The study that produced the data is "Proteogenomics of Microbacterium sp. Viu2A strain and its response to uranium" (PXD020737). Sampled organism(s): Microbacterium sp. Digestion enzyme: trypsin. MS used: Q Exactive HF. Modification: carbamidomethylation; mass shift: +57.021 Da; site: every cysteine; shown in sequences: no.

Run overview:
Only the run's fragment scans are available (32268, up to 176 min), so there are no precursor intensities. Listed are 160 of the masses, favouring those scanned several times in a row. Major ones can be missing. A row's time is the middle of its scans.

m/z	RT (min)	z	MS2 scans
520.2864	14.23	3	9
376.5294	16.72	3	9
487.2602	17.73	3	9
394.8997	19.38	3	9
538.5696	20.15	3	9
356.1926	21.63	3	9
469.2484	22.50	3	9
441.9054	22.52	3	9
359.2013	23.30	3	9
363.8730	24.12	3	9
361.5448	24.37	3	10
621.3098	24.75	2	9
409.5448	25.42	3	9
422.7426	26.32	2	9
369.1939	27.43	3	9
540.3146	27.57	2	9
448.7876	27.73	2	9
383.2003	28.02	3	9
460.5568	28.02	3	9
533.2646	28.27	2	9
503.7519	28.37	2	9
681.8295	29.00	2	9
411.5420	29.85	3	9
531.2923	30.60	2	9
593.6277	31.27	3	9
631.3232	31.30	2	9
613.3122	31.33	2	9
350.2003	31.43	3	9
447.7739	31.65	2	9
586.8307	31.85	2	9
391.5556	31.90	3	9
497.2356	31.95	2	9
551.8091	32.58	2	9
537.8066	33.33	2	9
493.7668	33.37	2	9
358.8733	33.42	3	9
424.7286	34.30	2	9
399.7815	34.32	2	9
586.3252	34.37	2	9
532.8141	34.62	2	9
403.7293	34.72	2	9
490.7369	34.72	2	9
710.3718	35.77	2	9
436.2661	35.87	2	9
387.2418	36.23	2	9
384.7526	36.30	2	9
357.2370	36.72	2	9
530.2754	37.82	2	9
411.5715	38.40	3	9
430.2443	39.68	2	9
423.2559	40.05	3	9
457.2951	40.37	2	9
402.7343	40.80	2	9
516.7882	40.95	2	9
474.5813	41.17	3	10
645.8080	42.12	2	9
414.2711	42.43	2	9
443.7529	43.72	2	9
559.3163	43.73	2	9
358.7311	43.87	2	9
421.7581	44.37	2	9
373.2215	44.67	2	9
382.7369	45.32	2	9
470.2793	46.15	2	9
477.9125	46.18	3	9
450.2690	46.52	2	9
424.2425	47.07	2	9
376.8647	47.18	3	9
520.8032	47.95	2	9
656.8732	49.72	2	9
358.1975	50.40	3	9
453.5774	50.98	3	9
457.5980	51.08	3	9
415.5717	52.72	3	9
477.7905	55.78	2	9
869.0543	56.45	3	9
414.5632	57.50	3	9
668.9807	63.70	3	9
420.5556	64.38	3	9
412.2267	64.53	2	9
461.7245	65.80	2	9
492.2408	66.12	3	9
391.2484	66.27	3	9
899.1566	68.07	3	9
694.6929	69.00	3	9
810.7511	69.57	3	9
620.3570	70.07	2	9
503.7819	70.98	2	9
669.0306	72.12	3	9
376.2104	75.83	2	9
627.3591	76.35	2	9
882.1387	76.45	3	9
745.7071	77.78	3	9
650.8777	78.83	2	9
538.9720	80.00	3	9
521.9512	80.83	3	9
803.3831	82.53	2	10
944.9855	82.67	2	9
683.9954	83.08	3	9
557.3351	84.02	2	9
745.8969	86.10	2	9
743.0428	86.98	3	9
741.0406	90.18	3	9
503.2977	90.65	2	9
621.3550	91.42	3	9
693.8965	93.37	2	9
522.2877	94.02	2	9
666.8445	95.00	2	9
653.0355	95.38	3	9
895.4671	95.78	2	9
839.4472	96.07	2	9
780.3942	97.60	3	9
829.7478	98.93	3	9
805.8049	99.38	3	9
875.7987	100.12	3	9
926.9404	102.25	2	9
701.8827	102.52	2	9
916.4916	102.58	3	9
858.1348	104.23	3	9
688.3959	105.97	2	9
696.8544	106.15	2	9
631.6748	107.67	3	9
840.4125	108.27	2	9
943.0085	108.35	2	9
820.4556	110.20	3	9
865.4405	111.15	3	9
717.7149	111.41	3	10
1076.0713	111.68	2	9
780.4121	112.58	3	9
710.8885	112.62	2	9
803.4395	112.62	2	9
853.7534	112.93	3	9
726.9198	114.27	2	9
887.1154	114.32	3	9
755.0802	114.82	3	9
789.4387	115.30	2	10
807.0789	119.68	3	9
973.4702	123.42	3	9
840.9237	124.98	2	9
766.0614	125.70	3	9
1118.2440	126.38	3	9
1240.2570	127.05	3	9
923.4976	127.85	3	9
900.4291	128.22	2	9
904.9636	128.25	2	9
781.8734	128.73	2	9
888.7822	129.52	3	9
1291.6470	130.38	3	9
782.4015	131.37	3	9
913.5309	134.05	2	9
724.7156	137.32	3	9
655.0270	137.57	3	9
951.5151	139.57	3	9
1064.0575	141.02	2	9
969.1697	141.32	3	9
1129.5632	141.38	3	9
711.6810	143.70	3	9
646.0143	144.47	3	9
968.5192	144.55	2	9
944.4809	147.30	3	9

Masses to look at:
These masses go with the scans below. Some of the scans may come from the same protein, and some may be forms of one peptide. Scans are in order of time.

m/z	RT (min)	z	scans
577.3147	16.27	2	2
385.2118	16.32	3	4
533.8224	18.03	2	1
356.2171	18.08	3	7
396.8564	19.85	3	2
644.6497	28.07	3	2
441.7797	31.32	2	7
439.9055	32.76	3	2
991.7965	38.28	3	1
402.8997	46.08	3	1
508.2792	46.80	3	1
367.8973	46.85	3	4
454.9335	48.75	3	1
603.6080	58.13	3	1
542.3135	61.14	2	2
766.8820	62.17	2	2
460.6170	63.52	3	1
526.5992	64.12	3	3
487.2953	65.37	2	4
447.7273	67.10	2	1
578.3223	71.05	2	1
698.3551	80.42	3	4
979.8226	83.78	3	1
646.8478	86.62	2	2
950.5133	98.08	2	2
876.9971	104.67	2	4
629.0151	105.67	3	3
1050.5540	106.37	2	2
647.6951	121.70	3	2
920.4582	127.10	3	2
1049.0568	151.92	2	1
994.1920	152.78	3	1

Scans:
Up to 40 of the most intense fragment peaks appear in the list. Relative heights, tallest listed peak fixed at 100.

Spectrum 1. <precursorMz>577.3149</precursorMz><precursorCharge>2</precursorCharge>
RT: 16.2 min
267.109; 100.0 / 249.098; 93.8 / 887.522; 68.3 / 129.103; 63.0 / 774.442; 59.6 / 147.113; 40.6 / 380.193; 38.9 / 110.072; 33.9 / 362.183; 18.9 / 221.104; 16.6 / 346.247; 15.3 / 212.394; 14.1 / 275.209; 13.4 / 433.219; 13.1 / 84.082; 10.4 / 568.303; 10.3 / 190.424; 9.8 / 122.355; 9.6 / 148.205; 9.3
Match: EHLAIDEAKK (99%)
Protein: 30S ribosomal protein S2 (rpsB, A0ACD4B1K3, Microbacterium maritypicum)
Annotated peaks:
| m/z | ion |
|---|---|
| 147.11 | y(1) |
| 275.21 | y(2) |
| 346.25 | y(3) |
| 774.44 | y(7) |
| 887.52 | y(8) |
| 267.11 | b(2) |
| 380.19 | b(3) |
| 129.10 | y(1)-H2O |
| 249.10 | b(2)-H2O |
| 362.18 | b(3)-H2O |
| 433.22 | b(4)-H2O |
| 568.30 | precursor-H2O 2+ |
| 84.08 | K-NH3 immonium |
| 110.07 | H immonium |

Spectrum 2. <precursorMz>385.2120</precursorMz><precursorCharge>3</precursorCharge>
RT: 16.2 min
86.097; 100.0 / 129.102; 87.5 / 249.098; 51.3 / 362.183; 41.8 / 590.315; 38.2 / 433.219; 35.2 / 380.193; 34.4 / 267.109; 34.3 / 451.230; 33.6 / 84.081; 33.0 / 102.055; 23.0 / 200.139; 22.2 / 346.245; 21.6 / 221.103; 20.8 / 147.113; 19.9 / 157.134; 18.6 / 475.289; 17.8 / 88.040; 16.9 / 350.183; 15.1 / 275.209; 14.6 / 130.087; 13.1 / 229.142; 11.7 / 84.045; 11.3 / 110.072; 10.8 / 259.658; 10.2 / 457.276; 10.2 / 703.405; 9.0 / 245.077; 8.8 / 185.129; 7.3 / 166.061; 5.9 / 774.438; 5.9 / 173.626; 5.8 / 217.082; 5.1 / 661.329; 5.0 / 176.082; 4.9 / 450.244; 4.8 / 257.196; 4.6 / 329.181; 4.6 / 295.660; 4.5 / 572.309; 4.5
The same neutral mass as scan 1, in a different charge state and at about the same time. Recurring here: that scan's b(2), b(3), y(1), y(2), y(3) and y(7).
Match: EHLAIDEAKK (99%)
Protein: 30S ribosomal protein S2 (rpsB, A0ACD4B1K3, Microbacterium maritypicum)
Annotated peaks:
| m/z | ion |
|---|---|
| 147.11 | y(1) |
| 275.21 | y(2) |
| 346.25 | y(3) |
| 173.63 | y(3) 2+ |
| 475.29 | y(4) |
| 590.32 | y(5) |
| 295.66 | y(5) 2+ |
| 703.41 | y(6) |
| 774.44 | y(7) |
| 267.11 | b(2) |
| 380.19 | b(3) |
| 451.23 | b(4) |
| 129.10 | y(1)-H2O |
| 130.09 | y(1)-NH3 |
| 257.20 | y(2)-H2O |
| 457.28 | y(4)-H2O |
| 229.14 | y(4)-H2O 2+ |
| 572.31 | y(5)-H2O |
| 249.10 | b(2)-H2O |
| 362.18 | b(3)-H2O |
| 433.22 | b(4)-H2O |
| 661.33 | b(6)-H2O |
| 102.06 | a(1) |
| 157.13 | LA-CO internal |
| 185.13 | LA internal |
| 200.14 | AK internal |
| 217.08 | DE-CO internal |
| 245.08 | DE internal |
| 329.18 | EAK internal |
| 84.05 | E-H2O immonium |
| 84.08 | K-NH3 immonium |
| 86.10 | L/I immonium |
| 88.04 | D immonium |
| 110.07 | H immonium |

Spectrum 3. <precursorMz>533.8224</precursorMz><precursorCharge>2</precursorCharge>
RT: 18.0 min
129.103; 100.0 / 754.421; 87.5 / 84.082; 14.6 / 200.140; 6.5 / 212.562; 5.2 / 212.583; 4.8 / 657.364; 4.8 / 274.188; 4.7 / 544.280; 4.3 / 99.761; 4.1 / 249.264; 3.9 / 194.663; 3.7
Match: LAKPLGTNPR (90%)
Protein: Arginine--tRNA ligase (argS, A0AAD3X4N5, Microbacterium maritypicum)
Annotated peaks:
| m/z | ion |
|---|---|
| 544.28 | y(5) |
| 657.36 | y(6) |
| 754.42 | y(7) |
| 84.08 | K-NH3 immonium |

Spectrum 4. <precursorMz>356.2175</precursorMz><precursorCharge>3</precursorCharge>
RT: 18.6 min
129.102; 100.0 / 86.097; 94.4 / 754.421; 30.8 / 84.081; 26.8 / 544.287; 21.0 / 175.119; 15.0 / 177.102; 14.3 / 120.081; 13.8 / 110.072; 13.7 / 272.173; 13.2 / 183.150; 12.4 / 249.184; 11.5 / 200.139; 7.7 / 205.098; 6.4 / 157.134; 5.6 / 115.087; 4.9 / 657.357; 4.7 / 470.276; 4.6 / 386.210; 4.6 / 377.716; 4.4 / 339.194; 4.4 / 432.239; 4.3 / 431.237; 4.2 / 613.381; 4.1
Same neutral mass as scan 3, in a different charge state. Shared peaks include that scan's y(5), y(6) and y(7).
Match: LAKPLGTNPR (99%)
Protein: Arginine--tRNA ligase (argS, A0AAD3X4N5, Microbacterium maritypicum)
Annotated peaks:
| m/z | ion |
|---|---|
| 175.12 | y(1) |
| 272.17 | y(2) |
| 386.21 | y(3) |
| 544.29 | y(5) |
| 657.36 | y(6) |
| 754.42 | y(7) |
| 377.72 | y(7) 2+ |
| 157.13 | a(2) |
| 200.14 | AK internal |
| 84.08 | K-NH3 immonium |
| 86.10 | L/I immonium |

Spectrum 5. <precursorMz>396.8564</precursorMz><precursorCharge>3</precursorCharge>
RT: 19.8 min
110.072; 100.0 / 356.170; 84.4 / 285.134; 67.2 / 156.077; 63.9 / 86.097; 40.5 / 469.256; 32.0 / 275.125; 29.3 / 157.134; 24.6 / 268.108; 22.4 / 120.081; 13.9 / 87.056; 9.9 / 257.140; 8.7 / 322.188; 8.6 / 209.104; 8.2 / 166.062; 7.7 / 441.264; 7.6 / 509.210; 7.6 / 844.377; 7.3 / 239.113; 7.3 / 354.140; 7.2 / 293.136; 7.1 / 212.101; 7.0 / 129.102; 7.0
Match: FHALPNDTHH (99%)
Protein: Flavin reductase family protein (PWF71_02130, A0AAJ6AQW4, Microbacterium maritypicum)
Annotated peaks:
| m/z | ion |
|---|---|
| 156.08 | y(1) |
| 293.14 | y(2) |
| 509.21 | y(4) |
| 285.13 | b(2) |
| 356.17 | b(3) |
| 469.26 | b(4) |
| 275.13 | y(2)-H2O |
| 257.14 | a(2) |
| 441.26 | a(4) |
| 209.10 | HA internal |
| 212.10 | PN internal |
| 239.11 | TH internal |
| 322.19 | HAL internal |
| 354.14 | DTH internal |
| 86.10 | L/I immonium |
| 87.06 | N immonium |
| 110.07 | H immonium |
| 120.08 | F immonium |

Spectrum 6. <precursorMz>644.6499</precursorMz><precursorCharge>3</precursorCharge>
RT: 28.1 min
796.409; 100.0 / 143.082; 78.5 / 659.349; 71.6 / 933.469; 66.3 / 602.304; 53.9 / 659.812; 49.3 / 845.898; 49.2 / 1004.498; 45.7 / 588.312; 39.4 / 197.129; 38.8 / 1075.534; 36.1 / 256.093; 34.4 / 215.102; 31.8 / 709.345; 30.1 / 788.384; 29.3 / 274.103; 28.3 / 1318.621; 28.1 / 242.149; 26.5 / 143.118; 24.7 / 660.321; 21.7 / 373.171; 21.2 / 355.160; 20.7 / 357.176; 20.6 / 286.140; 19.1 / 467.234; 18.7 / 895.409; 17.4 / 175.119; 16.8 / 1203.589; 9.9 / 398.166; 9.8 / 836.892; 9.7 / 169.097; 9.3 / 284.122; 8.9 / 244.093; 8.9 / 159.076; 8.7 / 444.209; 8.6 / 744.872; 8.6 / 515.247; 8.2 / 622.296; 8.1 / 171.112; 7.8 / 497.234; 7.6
Match: AAVDSAVDGAAAHHAGTTGPR (99%)
Protein: Dihydrolipoamide acetyltransferase component of pyruvate dehydrogenase complex (F6W70_14760, A0AAD3ZYM6, Microbacterium maritypicum)
Annotated peaks:
| m/z | ion |
|---|---|
| 175.12 | y(1) |
| 588.31 | y(6) |
| 659.35 | y(7) |
| 796.41 | y(8) |
| 933.47 | y(9) |
| 467.23 | y(9) 2+ |
| 1004.50 | y(10) |
| 1075.53 | y(11) |
| 1203.59 | y(13) |
| 602.30 | y(13) 2+ |
| 1318.62 | y(14) |
| 659.81 | y(14) 2+ |
| 709.35 | y(15) 2+ |
| 744.87 | y(16) 2+ |
| 788.38 | y(17) 2+ |
| 845.90 | y(18) 2+ |
| 143.08 | b(2) |
| 242.15 | b(3) |
| 357.18 | b(4) |
| 444.21 | b(5) |
| 515.25 | b(6) |
| 836.89 | y(18)-H2O 2+ |
| 497.23 | b(6)-H2O |
| 143.12 | AV-CO internal |
| 159.08 | SA internal |
| 171.11 | AV internal |
| 215.10 | VD internal |
| 244.09 | DGA internal |
| 256.09 | DSA-H2O internal |
| 274.10 | DSA internal |
| 286.14 | AVD internal |
| 373.17 | AVDS internal |

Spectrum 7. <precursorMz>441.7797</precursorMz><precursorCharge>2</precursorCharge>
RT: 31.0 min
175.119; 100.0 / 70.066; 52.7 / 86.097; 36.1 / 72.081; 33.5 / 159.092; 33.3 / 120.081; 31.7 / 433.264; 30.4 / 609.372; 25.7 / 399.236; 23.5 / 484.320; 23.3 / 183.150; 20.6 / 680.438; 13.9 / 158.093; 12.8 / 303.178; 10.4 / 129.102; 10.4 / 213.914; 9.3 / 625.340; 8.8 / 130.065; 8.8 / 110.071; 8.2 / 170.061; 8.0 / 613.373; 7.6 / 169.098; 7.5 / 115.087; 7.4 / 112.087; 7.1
Match: RLEPLVR (95%)
Protein: 4-hydroxy-tetrahydrodipicolinate synthase (dapA, A0ACD4B237, Microbacterium maritypicum)
Annotated peaks:
| m/z | ion |
|---|---|
| 175.12 | y(1) |
| 484.32 | y(4) |
| 613.37 | y(5) |
| 399.24 | b(3) |
| 609.37 | b(5) |
| 158.09 | y(1)-NH3 |
| 433.26 | precursor-NH3 2+ |
| 70.07 | P immonium |
| 72.08 | V immonium |
| 86.10 | L/I immonium |
| 112.09 | R-NH3 immonium |

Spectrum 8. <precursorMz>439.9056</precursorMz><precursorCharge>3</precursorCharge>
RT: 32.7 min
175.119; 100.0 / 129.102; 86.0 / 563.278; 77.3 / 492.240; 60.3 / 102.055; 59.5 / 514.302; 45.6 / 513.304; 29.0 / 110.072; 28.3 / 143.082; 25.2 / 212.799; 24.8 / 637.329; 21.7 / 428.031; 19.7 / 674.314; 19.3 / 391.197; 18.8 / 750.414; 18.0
Match: AKLAEIEATSER (90%)
Protein: DUF3071 domain-containing protein (F6W70_08880, A0AAD3X8H6, Microbacterium maritypicum)
Annotated peaks:
| m/z | ion |
|---|---|
| 175.12 | y(1) |
| 391.20 | y(3) |
| 492.24 | y(4) |
| 563.28 | y(5) |
| 513.30 | b(5) |
| 674.31 | y(6)-H2O |
| 102.06 | E immonium |

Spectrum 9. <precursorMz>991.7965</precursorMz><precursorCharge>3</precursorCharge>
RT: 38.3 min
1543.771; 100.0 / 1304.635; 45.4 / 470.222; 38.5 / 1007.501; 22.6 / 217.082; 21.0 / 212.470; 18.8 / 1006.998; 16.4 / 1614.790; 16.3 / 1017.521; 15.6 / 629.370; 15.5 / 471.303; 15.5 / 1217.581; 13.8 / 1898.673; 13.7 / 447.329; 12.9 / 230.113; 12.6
Match: SETQNDQSAPTAEAPAASAESATESAPARK (90%)
Protein: Transcription termination factor Rho (rho, A0A4Y4B8I8, Microbacterium maritypicum)
Annotated peaks:
| m/z | ion |
|---|---|
| 471.30 | y(4) |
| 629.37 | y(6) |
| 1017.52 | y(10) |
| 1304.64 | y(13) |
| 1543.77 | y(16) |
| 1614.79 | y(17) |
| 1007.00 | y(21) 2+ |
| 217.08 | b(2) |
| 230.11 | TQ internal |
| 470.22 | PTAEA internal |
| 1007.50 | y(21) 2+ 13C |

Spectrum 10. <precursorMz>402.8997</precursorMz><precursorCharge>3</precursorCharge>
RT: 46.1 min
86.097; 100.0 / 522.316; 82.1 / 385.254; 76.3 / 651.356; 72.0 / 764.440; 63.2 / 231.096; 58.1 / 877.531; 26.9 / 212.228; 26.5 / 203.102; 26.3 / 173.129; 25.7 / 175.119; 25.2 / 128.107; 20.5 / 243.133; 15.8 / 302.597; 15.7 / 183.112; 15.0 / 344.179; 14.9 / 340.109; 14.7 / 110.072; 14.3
Match: VTELIEHPLR (99%)
Protein: Dihydrolipoamide acetyltransferase component of pyruvate dehydrogenase complex (F6W70_14760, A0AAD3ZYM6, Microbacterium maritypicum)
Annotated peaks:
| m/z | ion |
|---|---|
| 175.12 | y(1) |
| 385.25 | y(3) |
| 522.32 | y(4) |
| 651.36 | y(5) |
| 764.44 | y(6) |
| 877.53 | y(7) |
| 183.11 | b(2)-H2O |
| 173.13 | a(2) |
| 203.10 | TE-CO internal |
| 231.10 | TE internal |
| 243.13 | EL internal |
| 344.18 | TEL internal |
| 86.10 | L/I immonium |
| 110.07 | H immonium |

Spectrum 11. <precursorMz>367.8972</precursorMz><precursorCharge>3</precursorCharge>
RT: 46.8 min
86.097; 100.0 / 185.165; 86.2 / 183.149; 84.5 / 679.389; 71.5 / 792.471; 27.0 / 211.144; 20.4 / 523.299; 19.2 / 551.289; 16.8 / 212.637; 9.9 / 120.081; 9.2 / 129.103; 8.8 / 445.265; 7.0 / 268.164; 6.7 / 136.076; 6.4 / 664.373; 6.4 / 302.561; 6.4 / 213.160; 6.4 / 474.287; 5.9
Match: VIPLGVYGRK (90%)
Protein: Aminopeptidase N (pepN, A0AAD4A065, Microbacterium maritypicum)
Annotated peaks:
| m/z | ion |
|---|---|
| 523.30 | y(4) |
| 679.39 | y(6) |
| 792.47 | y(7) |
| 445.27 | y(8) 2+ |
| 213.16 | b(2) |
| 129.10 | y(1)-H2O |
| 185.17 | a(2) |
| 183.15 | IP-CO internal |
| 211.14 | IP internal |
| 268.16 | PLG internal |
| 86.10 | L/I immonium |
| 136.08 | Y immonium |

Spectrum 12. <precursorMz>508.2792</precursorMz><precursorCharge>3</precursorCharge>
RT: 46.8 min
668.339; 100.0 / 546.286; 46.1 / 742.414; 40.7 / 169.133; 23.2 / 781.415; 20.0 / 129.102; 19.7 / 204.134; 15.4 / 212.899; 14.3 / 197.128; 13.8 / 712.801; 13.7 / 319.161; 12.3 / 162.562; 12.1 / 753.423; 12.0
Match: SPRPTEIPVGGIDGK (90%)
Protein: Bifunctional pyr operon transcriptional regulator/uracil phosphoribosyltransferase PyrR (pyrR, A0ACD4BB53, Microbacterium maritypicum)
Annotated peaks:
| m/z | ion |
|---|---|
| 204.13 | y(2) |
| 319.16 | y(3) |
| 546.29 | y(6) |
| 742.41 | y(8) |
| 668.34 | b(6) |
| 781.42 | b(7) |
| 129.10 | y(1)-H2O |
| 753.42 | a(7) |
| 169.13 | PV-CO internal |
| 197.13 | PV internal |

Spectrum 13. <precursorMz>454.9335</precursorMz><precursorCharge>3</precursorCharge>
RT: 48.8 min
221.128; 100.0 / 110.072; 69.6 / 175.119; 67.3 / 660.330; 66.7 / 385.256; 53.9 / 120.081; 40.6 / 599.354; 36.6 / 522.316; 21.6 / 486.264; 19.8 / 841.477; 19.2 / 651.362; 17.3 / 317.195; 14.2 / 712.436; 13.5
Compared with scan 10, this peptide measures about 156.10 Da heavier. The peaks in common include that scan's y(1), y(3), y(4) and y(5).
Match: RVTELIEHPLR (99%)
Protein: Dihydrolipoamide acetyltransferase component of pyruvate dehydrogenase complex (F6W70_14760, A0AAD3ZYM6, Microbacterium maritypicum)
Annotated peaks:
| m/z | ion |
|---|---|
| 175.12 | y(1) |
| 385.26 | y(3) |
| 522.32 | y(4) |
| 651.36 | y(5) |
| 486.26 | b(4) |
| 599.35 | b(5) |
| 712.44 | b(6) |
| 841.48 | b(7) |
| 120.08 | b(2)-NH3 2+ |
| 110.07 | H immonium |

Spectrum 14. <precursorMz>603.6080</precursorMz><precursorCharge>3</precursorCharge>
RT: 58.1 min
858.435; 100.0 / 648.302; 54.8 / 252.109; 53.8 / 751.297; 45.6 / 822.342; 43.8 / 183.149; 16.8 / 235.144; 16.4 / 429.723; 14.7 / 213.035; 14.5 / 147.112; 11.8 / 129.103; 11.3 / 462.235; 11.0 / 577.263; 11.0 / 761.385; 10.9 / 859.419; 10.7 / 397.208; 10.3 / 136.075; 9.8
Match: HNPETGDAEPLADWEK (99%)
Protein: 30S ribosomal protein S2 (rpsB, A0ACD4B1K3, Microbacterium maritypicum)
Annotated peaks:
| m/z | ion |
|---|---|
| 147.11 | y(1) |
| 462.24 | y(3) |
| 577.26 | y(4) |
| 648.30 | y(5) |
| 761.39 | y(6) |
| 858.44 | y(7) |
| 429.72 | y(7) 2+ |
| 252.11 | b(2) |
| 751.30 | b(7) |
| 822.34 | b(8) |
| 129.10 | y(1)-H2O |
| 397.21 | PLAD internal |

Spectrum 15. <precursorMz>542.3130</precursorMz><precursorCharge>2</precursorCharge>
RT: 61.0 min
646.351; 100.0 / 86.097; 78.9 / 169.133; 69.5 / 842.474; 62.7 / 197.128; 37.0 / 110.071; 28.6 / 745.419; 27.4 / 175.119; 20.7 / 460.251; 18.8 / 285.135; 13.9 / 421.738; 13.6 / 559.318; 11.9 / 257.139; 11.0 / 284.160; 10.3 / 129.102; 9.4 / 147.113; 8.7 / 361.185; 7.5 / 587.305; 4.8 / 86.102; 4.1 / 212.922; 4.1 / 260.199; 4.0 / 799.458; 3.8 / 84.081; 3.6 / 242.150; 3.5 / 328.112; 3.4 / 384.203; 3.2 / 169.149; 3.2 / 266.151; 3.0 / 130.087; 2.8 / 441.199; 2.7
Match: AGLPVSVVADR (99%)
Protein: Uroporphyrinogen-III synthase (NMQ05_16295, A0ACD4B4N8, Microbacterium maritypicum)
Annotated peaks:
| m/z | ion |
|---|---|
| 175.12 | y(1) |
| 361.19 | y(3) |
| 460.25 | y(4) |
| 559.32 | y(5) |
| 646.35 | y(6) |
| 745.42 | y(7) |
| 842.47 | y(8) |
| 421.74 | y(8) 2+ |
| 242.15 | b(3) |
| 169.13 | PV-CO internal |
| 197.13 | PV internal |
| 266.15 | PVS-H2O internal |
| 284.16 | PVS internal |
| 86.10 | L/I immonium |

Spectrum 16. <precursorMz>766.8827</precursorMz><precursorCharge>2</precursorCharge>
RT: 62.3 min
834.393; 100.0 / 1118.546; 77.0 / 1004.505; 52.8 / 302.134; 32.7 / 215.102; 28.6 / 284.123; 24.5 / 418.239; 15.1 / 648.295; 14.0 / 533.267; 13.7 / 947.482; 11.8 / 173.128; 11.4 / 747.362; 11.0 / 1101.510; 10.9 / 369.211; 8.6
Match: VDSINGLSVDDAATR (99%)
Protein: Transcription termination factor Rho (rho, A0A4Y4B8I8, Microbacterium maritypicum)
Annotated peaks:
| m/z | ion |
|---|---|
| 418.24 | y(4) |
| 533.27 | y(5) |
| 648.30 | y(6) |
| 747.36 | y(7) |
| 834.39 | y(8) |
| 947.48 | y(9) |
| 1004.51 | y(10) |
| 1118.55 | y(11) |
| 215.10 | b(2) |
| 302.13 | b(3) |
| 1101.51 | y(11)-NH3 |
| 284.12 | b(3)-H2O |

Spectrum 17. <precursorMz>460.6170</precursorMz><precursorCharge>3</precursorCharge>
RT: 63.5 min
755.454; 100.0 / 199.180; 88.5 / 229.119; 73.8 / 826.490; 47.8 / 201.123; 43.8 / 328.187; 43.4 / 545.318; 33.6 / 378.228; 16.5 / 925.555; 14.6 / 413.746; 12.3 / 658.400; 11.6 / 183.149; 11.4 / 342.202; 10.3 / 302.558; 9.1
Match: IIDLVAPIGKGQR (98%)
Protein: Transcription termination factor Rho (rho, A0A4Y4B8I8, Microbacterium maritypicum)
Annotated peaks:
| m/z | ion |
|---|---|
| 545.32 | y(5) |
| 658.40 | y(6) |
| 755.45 | y(7) |
| 378.23 | y(7) 2+ |
| 826.49 | y(8) |
| 413.75 | y(8) 2+ |
| 925.56 | y(9) |
| 342.20 | b(3) |
| 199.18 | a(2) |
| 201.12 | ID-CO internal |
| 229.12 | ID internal |
| 328.19 | DLV internal |

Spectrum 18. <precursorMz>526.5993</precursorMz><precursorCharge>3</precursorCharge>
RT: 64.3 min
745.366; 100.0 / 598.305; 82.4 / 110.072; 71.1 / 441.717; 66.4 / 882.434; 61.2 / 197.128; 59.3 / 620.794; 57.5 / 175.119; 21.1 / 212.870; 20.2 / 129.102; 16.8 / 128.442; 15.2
Match: [Gln->pyro-Glu]-QLLDSGVHFGHQTR (90%)
Protein: 30S ribosomal protein S2 (rpsB, A0ACD4B1K3, Microbacterium maritypicum)
Annotated peaks:
| m/z | ion |
|---|---|
| 175.12 | y(1) |
| 598.31 | y(5) |
| 745.37 | y(6) |
| 882.43 | y(7) |
| 441.72 | y(7) 2+ |
| 620.79 | y(11) 2+ |
| 197.13 | a(2) |
| 110.07 | H immonium |

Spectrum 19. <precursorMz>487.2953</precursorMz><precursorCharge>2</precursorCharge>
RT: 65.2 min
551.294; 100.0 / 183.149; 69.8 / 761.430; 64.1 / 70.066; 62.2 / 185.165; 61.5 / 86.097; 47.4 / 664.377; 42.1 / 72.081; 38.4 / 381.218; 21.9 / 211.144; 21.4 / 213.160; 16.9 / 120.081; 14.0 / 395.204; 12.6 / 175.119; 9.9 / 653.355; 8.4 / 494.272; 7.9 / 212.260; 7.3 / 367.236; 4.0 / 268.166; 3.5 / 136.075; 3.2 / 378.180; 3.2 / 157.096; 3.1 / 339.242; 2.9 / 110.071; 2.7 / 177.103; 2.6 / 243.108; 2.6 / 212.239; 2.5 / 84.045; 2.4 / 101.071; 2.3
Relative to scan 11, the neutral mass is about 128.09 Da lighter. The peaks in common include scan 11's b(2). Moved by the same mass, divided by the ion's charge: that scan's y(4) to 395.20 (y(3) here), y(6) to 551.29 (y(5) here), y(7) to 664.38 (y(6) here), y(8) 2+ to 381.22 (y(7) 2+ here).
Match: VIPLGVYGR (99%)
Protein: Aminopeptidase N (pepN, A0AAD4A065, Microbacterium maritypicum)
Annotated peaks:
| m/z | ion |
|---|---|
| 175.12 | y(1) |
| 395.20 | y(3) |
| 494.27 | y(4) |
| 551.29 | y(5) |
| 664.38 | y(6) |
| 761.43 | y(7) |
| 381.22 | y(7) 2+ |
| 213.16 | b(2) |
| 378.18 | y(3)-NH3 |
| 185.17 | a(2) |
| 157.10 | GV internal |
| 183.15 | IP-CO internal |
| 211.14 | IP internal |
| 268.17 | PLG internal |
| 367.24 | PLGV internal |
| 70.07 | P immonium |
| 72.08 | V immonium |
| 86.10 | L/I immonium |
| 136.08 | Y immonium |

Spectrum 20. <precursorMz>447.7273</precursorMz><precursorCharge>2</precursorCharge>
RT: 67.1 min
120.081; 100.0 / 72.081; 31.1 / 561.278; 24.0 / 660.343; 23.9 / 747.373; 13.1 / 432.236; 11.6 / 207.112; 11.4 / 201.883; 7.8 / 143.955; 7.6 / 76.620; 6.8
Match: FSVEWAR (99%)
Protein: Glycoside hydrolase family 1 protein (F6W70_04565, A0AAD3X3M7, Microbacterium maritypicum)
Annotated peaks:
| m/z | ion |
|---|---|
| 432.24 | y(3) |
| 561.28 | y(4) |
| 660.34 | y(5) |
| 747.37 | y(6) |
| 207.11 | a(2) |
| 72.08 | V immonium |
| 120.08 | F immonium |

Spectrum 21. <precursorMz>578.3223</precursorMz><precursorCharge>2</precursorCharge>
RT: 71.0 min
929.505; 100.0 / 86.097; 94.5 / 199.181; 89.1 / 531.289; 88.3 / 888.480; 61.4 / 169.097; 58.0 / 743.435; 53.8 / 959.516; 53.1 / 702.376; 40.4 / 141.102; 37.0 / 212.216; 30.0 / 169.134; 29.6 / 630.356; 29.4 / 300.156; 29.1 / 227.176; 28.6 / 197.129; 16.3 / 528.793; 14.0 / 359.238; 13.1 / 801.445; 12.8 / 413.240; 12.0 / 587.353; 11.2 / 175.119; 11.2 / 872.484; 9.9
Match: VPASVDLDALR (99%)
Protein: Amino acid-binding ACT protein (NMQ05_16120, A0ACD4B5G4, Microbacterium maritypicum)
Annotated peaks:
| m/z | ion |
|---|---|
| 175.12 | y(1) |
| 359.24 | y(3) |
| 587.35 | y(5) |
| 702.38 | y(6) |
| 801.45 | y(7) |
| 888.48 | y(8) |
| 959.52 | y(9) |
| 528.79 | y(10) 2+ |
| 197.13 | b(2) |
| 169.13 | a(2) |
| 300.16 | LDA internal |
| 86.10 | L/I immonium |
Probable second peptide in the scan: LLGELVPTGTR, charge 2, m/z 578.34; its peaks: b(2) 227.18, b(4) 413.24, y(5) 531.29, y(6) 630.36, y(8) 872.48, y(9) 929.51

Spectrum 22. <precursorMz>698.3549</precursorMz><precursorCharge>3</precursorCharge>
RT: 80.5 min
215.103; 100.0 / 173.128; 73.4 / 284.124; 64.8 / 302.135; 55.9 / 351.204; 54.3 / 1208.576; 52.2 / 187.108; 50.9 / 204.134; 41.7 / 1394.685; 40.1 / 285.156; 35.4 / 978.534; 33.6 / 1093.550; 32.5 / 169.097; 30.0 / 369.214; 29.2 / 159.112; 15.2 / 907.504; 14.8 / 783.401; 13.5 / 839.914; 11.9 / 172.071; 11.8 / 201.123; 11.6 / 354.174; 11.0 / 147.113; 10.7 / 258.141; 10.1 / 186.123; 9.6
Against scan 16, the neutral mass is about 560.29 Da heavier. The peaks in common include that scan's b(2) and b(3). Shifted by that mass: scan 16's y(4) to 978.53 (y(9) here), y(5) to 1093.55 (y(10) here), y(6) to 1208.58 (y(11) here), y(8) to 1394.69 (y(13) here).
Match: VDSINGLSVDDAATRVEFGK (99%)
Protein: Transcription termination factor Rho (rho, A0A4Y4B8I8, Microbacterium maritypicum)
Annotated peaks:
| m/z | ion |
|---|---|
| 147.11 | y(1) |
| 204.13 | y(2) |
| 351.20 | y(3) |
| 907.50 | y(8) |
| 978.53 | y(9) |
| 1093.55 | y(10) |
| 1208.58 | y(11) |
| 1394.69 | y(13) |
| 839.91 | y(16) 2+ |
| 215.10 | b(2) |
| 302.14 | b(3) |
| 186.12 | y(2)-H2O |
| 284.12 | b(3)-H2O |
| 187.11 | a(2) |
| 172.07 | NG internal |
| 173.13 | SI-CO internal |
| 201.12 | SI internal |
| 285.16 | ING internal |

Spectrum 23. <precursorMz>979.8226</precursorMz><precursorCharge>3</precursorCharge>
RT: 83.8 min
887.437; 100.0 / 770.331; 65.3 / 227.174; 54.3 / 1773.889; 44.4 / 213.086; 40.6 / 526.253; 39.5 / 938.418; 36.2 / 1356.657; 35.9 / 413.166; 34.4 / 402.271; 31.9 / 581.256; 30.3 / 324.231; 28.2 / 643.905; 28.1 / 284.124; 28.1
Match: LLPAPDAEIEDPSFPERSDAAAQDAAIK (60%)
Protein: DUF3071 domain-containing protein (F6W70_08880, A0AAD3X8H6, Microbacterium maritypicum), if the peptide is right
Annotated peaks:
| m/z | ion |
|---|---|
| 402.27 | y(4) |
| 1773.89 | y(17) |
| 887.44 | y(17) 2+ |
| 227.17 | b(2) |
| 324.23 | b(3) |
| 213.09 | PD internal |
| 284.12 | APD internal |
| 413.17 | PDAE internal |
| 526.25 | PDAEI internal |
| 581.26 | PAPDAE internal |

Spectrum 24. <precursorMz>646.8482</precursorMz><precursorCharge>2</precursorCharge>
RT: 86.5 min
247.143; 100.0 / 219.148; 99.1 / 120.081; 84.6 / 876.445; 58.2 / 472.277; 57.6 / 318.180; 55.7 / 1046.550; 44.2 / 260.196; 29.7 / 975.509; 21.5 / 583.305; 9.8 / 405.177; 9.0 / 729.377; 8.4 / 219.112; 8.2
Match: VFAVFEQPDLK (99%)
Protein: Aminopeptidase N (pepN, A0AAD4A065, Microbacterium maritypicum)
Annotated peaks:
| m/z | ion |
|---|---|
| 260.20 | y(2) |
| 472.28 | y(4) |
| 729.38 | y(6) |
| 876.45 | y(7) |
| 975.51 | y(8) |
| 1046.55 | y(9) |
| 247.14 | b(2) |
| 318.18 | b(3) |
| 583.31 | y(5)-NH3 |
| 219.15 | a(2) |
| 219.11 | FA internal |
| 405.18 | FEQ internal |
| 120.08 | F immonium |

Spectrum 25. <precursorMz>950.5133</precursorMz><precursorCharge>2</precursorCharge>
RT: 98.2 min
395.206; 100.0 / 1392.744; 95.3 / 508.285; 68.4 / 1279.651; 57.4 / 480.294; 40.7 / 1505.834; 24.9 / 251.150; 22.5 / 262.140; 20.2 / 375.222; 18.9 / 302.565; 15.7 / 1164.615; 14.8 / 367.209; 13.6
Match: SGIHIIDLQQSLGYIDK (90%)
Protein: 30S ribosomal protein S2 (rpsB, A0ACD4B1K3, Microbacterium maritypicum)
Annotated peaks:
| m/z | ion |
|---|---|
| 262.14 | y(2) |
| 375.22 | y(3) |
| 1164.62 | y(10) |
| 1279.65 | y(11) |
| 1392.74 | y(12) |
| 1505.83 | y(13) |
| 395.21 | b(4) |
| 508.29 | b(5) |
| 367.21 | a(4) |
| 480.29 | a(5) |
| 251.15 | IH internal |

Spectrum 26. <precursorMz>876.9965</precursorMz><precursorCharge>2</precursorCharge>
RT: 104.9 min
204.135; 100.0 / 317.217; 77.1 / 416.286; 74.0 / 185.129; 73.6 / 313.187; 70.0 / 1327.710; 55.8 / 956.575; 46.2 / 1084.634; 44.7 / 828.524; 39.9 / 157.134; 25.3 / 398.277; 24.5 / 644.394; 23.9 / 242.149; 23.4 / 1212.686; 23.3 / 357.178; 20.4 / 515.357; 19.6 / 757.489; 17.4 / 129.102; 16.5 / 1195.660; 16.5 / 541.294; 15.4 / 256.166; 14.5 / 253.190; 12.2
Match: ALAGLDQQQALEVVLGK (99%)
Protein: Transcription termination factor Rho (rho, A0A4Y4B8I8, Microbacterium maritypicum)
Annotated peaks:
| m/z | ion |
|---|---|
| 204.14 | y(2) |
| 317.22 | y(3) |
| 416.29 | y(4) |
| 515.36 | y(5) |
| 644.39 | y(6) |
| 757.49 | y(7) |
| 828.52 | y(8) |
| 956.58 | y(9) |
| 1084.63 | y(10) |
| 1212.69 | y(11) |
| 1327.71 | y(12) |
| 185.13 | b(2) |
| 256.17 | b(3) |
| 313.19 | b(4) |
| 541.29 | b(6) |
| 129.10 | y(1)-H2O |
| 398.28 | y(4)-H2O |
| 1195.66 | y(11)-NH3 |
| 157.13 | a(2) |
| 242.15 | LAG internal |
| 357.18 | LDQ internal |

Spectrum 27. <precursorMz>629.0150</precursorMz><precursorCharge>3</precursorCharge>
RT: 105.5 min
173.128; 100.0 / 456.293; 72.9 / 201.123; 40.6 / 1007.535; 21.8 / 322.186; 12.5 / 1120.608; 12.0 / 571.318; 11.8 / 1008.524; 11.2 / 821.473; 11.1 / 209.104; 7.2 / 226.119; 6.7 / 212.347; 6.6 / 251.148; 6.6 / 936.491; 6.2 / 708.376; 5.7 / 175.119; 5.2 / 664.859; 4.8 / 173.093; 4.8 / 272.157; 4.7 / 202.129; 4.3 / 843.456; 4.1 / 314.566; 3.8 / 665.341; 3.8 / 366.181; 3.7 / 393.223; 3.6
Match: SLATAIAHLADIHDPLAR (99%)
Protein: Aminopeptidase N (pepN, A0AAD4A065, Microbacterium maritypicum)
Annotated peaks:
| m/z | ion |
|---|---|
| 175.12 | y(1) |
| 456.29 | y(4) |
| 571.32 | y(5) |
| 708.38 | y(6) |
| 821.47 | y(7) |
| 936.49 | y(8) |
| 1007.54 | y(9) |
| 1120.61 | y(10) |
| 664.86 | y(12) 2+ |
| 201.12 | b(2) |
| 272.16 | b(3) |
| 173.13 | a(2) |
| 173.09 | AT internal |
| 209.10 | AH internal |
| 251.15 | HL internal |
| 322.19 | IAH internal |
| 393.22 | AIAH internal |

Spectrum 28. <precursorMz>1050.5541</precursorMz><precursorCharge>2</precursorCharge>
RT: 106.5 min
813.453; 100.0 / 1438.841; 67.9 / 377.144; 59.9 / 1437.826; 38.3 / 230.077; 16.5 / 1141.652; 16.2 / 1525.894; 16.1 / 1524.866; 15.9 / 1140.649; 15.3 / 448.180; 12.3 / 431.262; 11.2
Match: NDFAQSPSLTLLPAVDVAGGK (90%)
Protein: 1-(5-phosphoribosyl)-5-[(5-phosphoribosylamino)methylideneamino] imidazole-4-carboxamide isomerase (hisA, A0A4Y4B3E9, Microbacterium maritypicum)
Annotated peaks:
| m/z | ion |
|---|---|
| 431.26 | y(5) |
| 813.45 | y(9) |
| 1140.65 | y(12) |
| 1437.83 | y(15) |
| 1524.87 | y(16) |
| 230.08 | b(2) |
| 377.14 | b(3) |
| 448.18 | b(4) |
| 1141.65 | y(12) 13C |

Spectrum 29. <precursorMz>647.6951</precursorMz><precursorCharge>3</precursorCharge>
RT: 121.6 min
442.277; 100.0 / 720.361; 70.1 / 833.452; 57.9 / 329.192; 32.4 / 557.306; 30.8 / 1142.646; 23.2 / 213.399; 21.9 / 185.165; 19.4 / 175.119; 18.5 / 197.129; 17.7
Match: LVADATDLPVILYDIPGR (90%)
Protein: 4-hydroxy-tetrahydrodipicolinate synthase (dapA, A0ACD4B237, Microbacterium maritypicum)
Annotated peaks:
| m/z | ion |
|---|---|
| 175.12 | y(1) |
| 329.19 | y(3) |
| 442.28 | y(4) |
| 557.31 | y(5) |
| 720.36 | y(6) |
| 833.45 | y(7) |
| 1142.65 | y(10) |
| 185.17 | a(2) |
| 197.13 | PV internal |

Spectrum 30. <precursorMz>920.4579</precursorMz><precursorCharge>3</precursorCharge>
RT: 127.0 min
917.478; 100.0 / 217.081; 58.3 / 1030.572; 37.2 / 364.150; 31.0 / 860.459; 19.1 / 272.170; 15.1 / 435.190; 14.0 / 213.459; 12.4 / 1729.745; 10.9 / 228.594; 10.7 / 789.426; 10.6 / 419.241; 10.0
Match: SEFAPETLTHESESALLGALQEFPR (90%)
Protein: Arginine--tRNA ligase (argS, A0AAD3X4N5, Microbacterium maritypicum)
Annotated peaks:
| m/z | ion |
|---|---|
| 272.17 | y(2) |
| 419.24 | y(3) |
| 789.43 | y(6) |
| 860.46 | y(7) |
| 917.48 | y(8) |
| 1030.57 | y(9) |
| 217.08 | b(2) |
| 364.15 | b(3) |
| 435.19 | b(4) |

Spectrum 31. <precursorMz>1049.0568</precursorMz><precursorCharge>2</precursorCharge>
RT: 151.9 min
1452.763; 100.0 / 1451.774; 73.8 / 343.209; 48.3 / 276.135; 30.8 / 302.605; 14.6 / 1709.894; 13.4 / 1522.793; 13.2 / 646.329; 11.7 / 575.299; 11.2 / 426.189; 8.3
Match: AGFIWAPEILDIIEADPAR (60%)
Protein: 3-dehydroquinate synthase (aroB, A0AAD3ZZV6, Microbacterium maritypicum), if the peptide is right
Annotated peaks:
| m/z | ion |
|---|---|
| 343.21 | y(3) |
| 1451.77 | y(13) |
| 276.14 | b(3) |
| 575.30 | b(5) |
| 646.33 | b(6) |

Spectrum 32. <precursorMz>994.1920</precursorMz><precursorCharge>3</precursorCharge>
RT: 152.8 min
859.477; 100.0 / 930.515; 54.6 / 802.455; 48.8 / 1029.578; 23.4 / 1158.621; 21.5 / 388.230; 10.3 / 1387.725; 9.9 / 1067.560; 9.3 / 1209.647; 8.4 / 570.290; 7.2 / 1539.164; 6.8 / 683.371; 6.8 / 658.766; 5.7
Match: ELAQQIVDGLAAVDGIASAEVAGPGFINVR (90%)
Protein: Arginine--tRNA ligase (argS, A0AAD3X4N5, Microbacterium maritypicum)
Annotated peaks:
| m/z | ion |
|---|---|
| 388.23 | y(3) |
| 802.46 | y(7) |
| 859.48 | y(8) |
| 930.52 | y(9) |
| 1029.58 | y(10) |
| 1158.62 | y(11) |
| 1387.73 | y(14) |
| 570.29 | b(5) |
| 683.37 | b(6) |
| 1067.56 | b(10) |
| 1209.65 | b(12) |

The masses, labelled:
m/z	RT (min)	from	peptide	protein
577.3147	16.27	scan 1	EHLAIDEAKK	rpsB
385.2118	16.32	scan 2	EHLAIDEAKK	rpsB
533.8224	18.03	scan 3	LAKPLGTNPR	argS
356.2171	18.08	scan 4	LAKPLGTNPR	argS
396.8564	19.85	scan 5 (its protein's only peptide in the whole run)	FHALPNDTHH	Flavin reductase family protein (A0AAJ6AQW4) (rests on one peptide)
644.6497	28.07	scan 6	AAVDSAVDGAAAHHAGTTGPR	Dihydrolipoamide acetyltransferase component of pyruvate dehydrogenase complex (A0AAD3ZYM6)
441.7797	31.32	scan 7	RLEPLVR	dapA
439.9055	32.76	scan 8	AKLAEIEATSER	DUF3071 domain-containing protein (A0AAD3X8H6)
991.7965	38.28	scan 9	SETQNDQSAPTAEAPAASAESATESAPARK	rho
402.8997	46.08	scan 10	VTELIEHPLR	Dihydrolipoamide acetyltransferase component of pyruvate dehydrogenase complex (A0AAD3ZYM6)
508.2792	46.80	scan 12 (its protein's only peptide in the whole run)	SPRPTEIPVGGIDGK	pyrR (rests on one peptide)
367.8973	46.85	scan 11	VIPLGVYGRK	pepN
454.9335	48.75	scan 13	RVTELIEHPLR	Dihydrolipoamide acetyltransferase component of pyruvate dehydrogenase complex (A0AAD3ZYM6)
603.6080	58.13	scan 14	HNPETGDAEPLADWEK	rpsB
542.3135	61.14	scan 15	AGLPVSVVADR	Uroporphyrinogen-III synthase (A0ACD4B4N8)
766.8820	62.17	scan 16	VDSINGLSVDDAATR	rho
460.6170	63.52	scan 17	IIDLVAPIGKGQR	rho
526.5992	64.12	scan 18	[Gln->pyro-Glu]-QLLDSGVHFGHQTR	rpsB
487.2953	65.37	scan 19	VIPLGVYGR	pepN
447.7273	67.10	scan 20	FSVEWAR	Glycoside hydrolase family 1 protein (A0AAD3X3M7)
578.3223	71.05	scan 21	VPASVDLDALR	Amino acid-binding ACT protein (A0ACD4B5G4)
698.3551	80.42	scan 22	VDSINGLSVDDAATRVEFGK	rho
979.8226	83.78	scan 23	LLPAPDAEIEDPSFPERSDAAAQDAAIK (uncertain)	DUF3071 domain-containing protein (A0AAD3X8H6), if the peptide is right
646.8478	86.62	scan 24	VFAVFEQPDLK	pepN
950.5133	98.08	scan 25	SGIHIIDLQQSLGYIDK	rpsB
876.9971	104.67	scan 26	ALAGLDQQQALEVVLGK	rho
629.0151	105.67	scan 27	SLATAIAHLADIHDPLAR	pepN
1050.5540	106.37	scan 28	NDFAQSPSLTLLPAVDVAGGK	hisA
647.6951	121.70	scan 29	LVADATDLPVILYDIPGR	dapA
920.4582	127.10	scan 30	SEFAPETLTHESESALLGALQEFPR	argS
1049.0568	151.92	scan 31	AGFIWAPEILDIIEADPAR (uncertain)	aroB, if the peptide is right
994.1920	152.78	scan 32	ELAQQIVDGLAAVDGIASAEVAGPGFINVR	argS

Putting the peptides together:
- Scans 1, 2, 14, 18 and 25: 4 peptides of 30S ribosomal protein S2 (rpsB, A0ACD4B1K3, Microbacterium maritypicum). These scans cover residues 8-21, 36-52, 170-179 and 230-245 of its 316 residues.
- Scans 3, 4, 30 and 32: 3 peptides of Arginine--tRNA ligase (argS, A0AAD3X4N5, Microbacterium maritypicum). These scans cover residues 55-94 and 455-479 of its 554 residues.
- Scans 6, 10 and 13: 3 peptides of Dihydrolipoamide acetyltransferase component of pyruvate dehydrogenase complex (F6W70_14760, A0AAD3ZYM6, Microbacterium maritypicum). These scans cover residues 215-235 and 458-468 of its 473 residues.
- Scans 7 and 29: 2 peptides of 4-hydroxy-tetrahydrodipicolinate synthase (dapA, A0ACD4B237, Microbacterium maritypicum). These scans cover residues 127-144 and 239-245 of its 325 residues.
- Scans 9, 16, 17, 22 and 26: 5 peptides of Transcription termination factor Rho (rho, A0A4Y4B8I8, Microbacterium maritypicum). These scans cover residues 5-34, 320-339, 362-374 and 587-603 of its 636 residues.
- Scans 11, 19, 24 and 27: 4 peptides of Aminopeptidase N (pepN, A0AAD4A065, Microbacterium maritypicum). These scans cover residues 133-143, 212-221 and 547-564 of its 850 residues.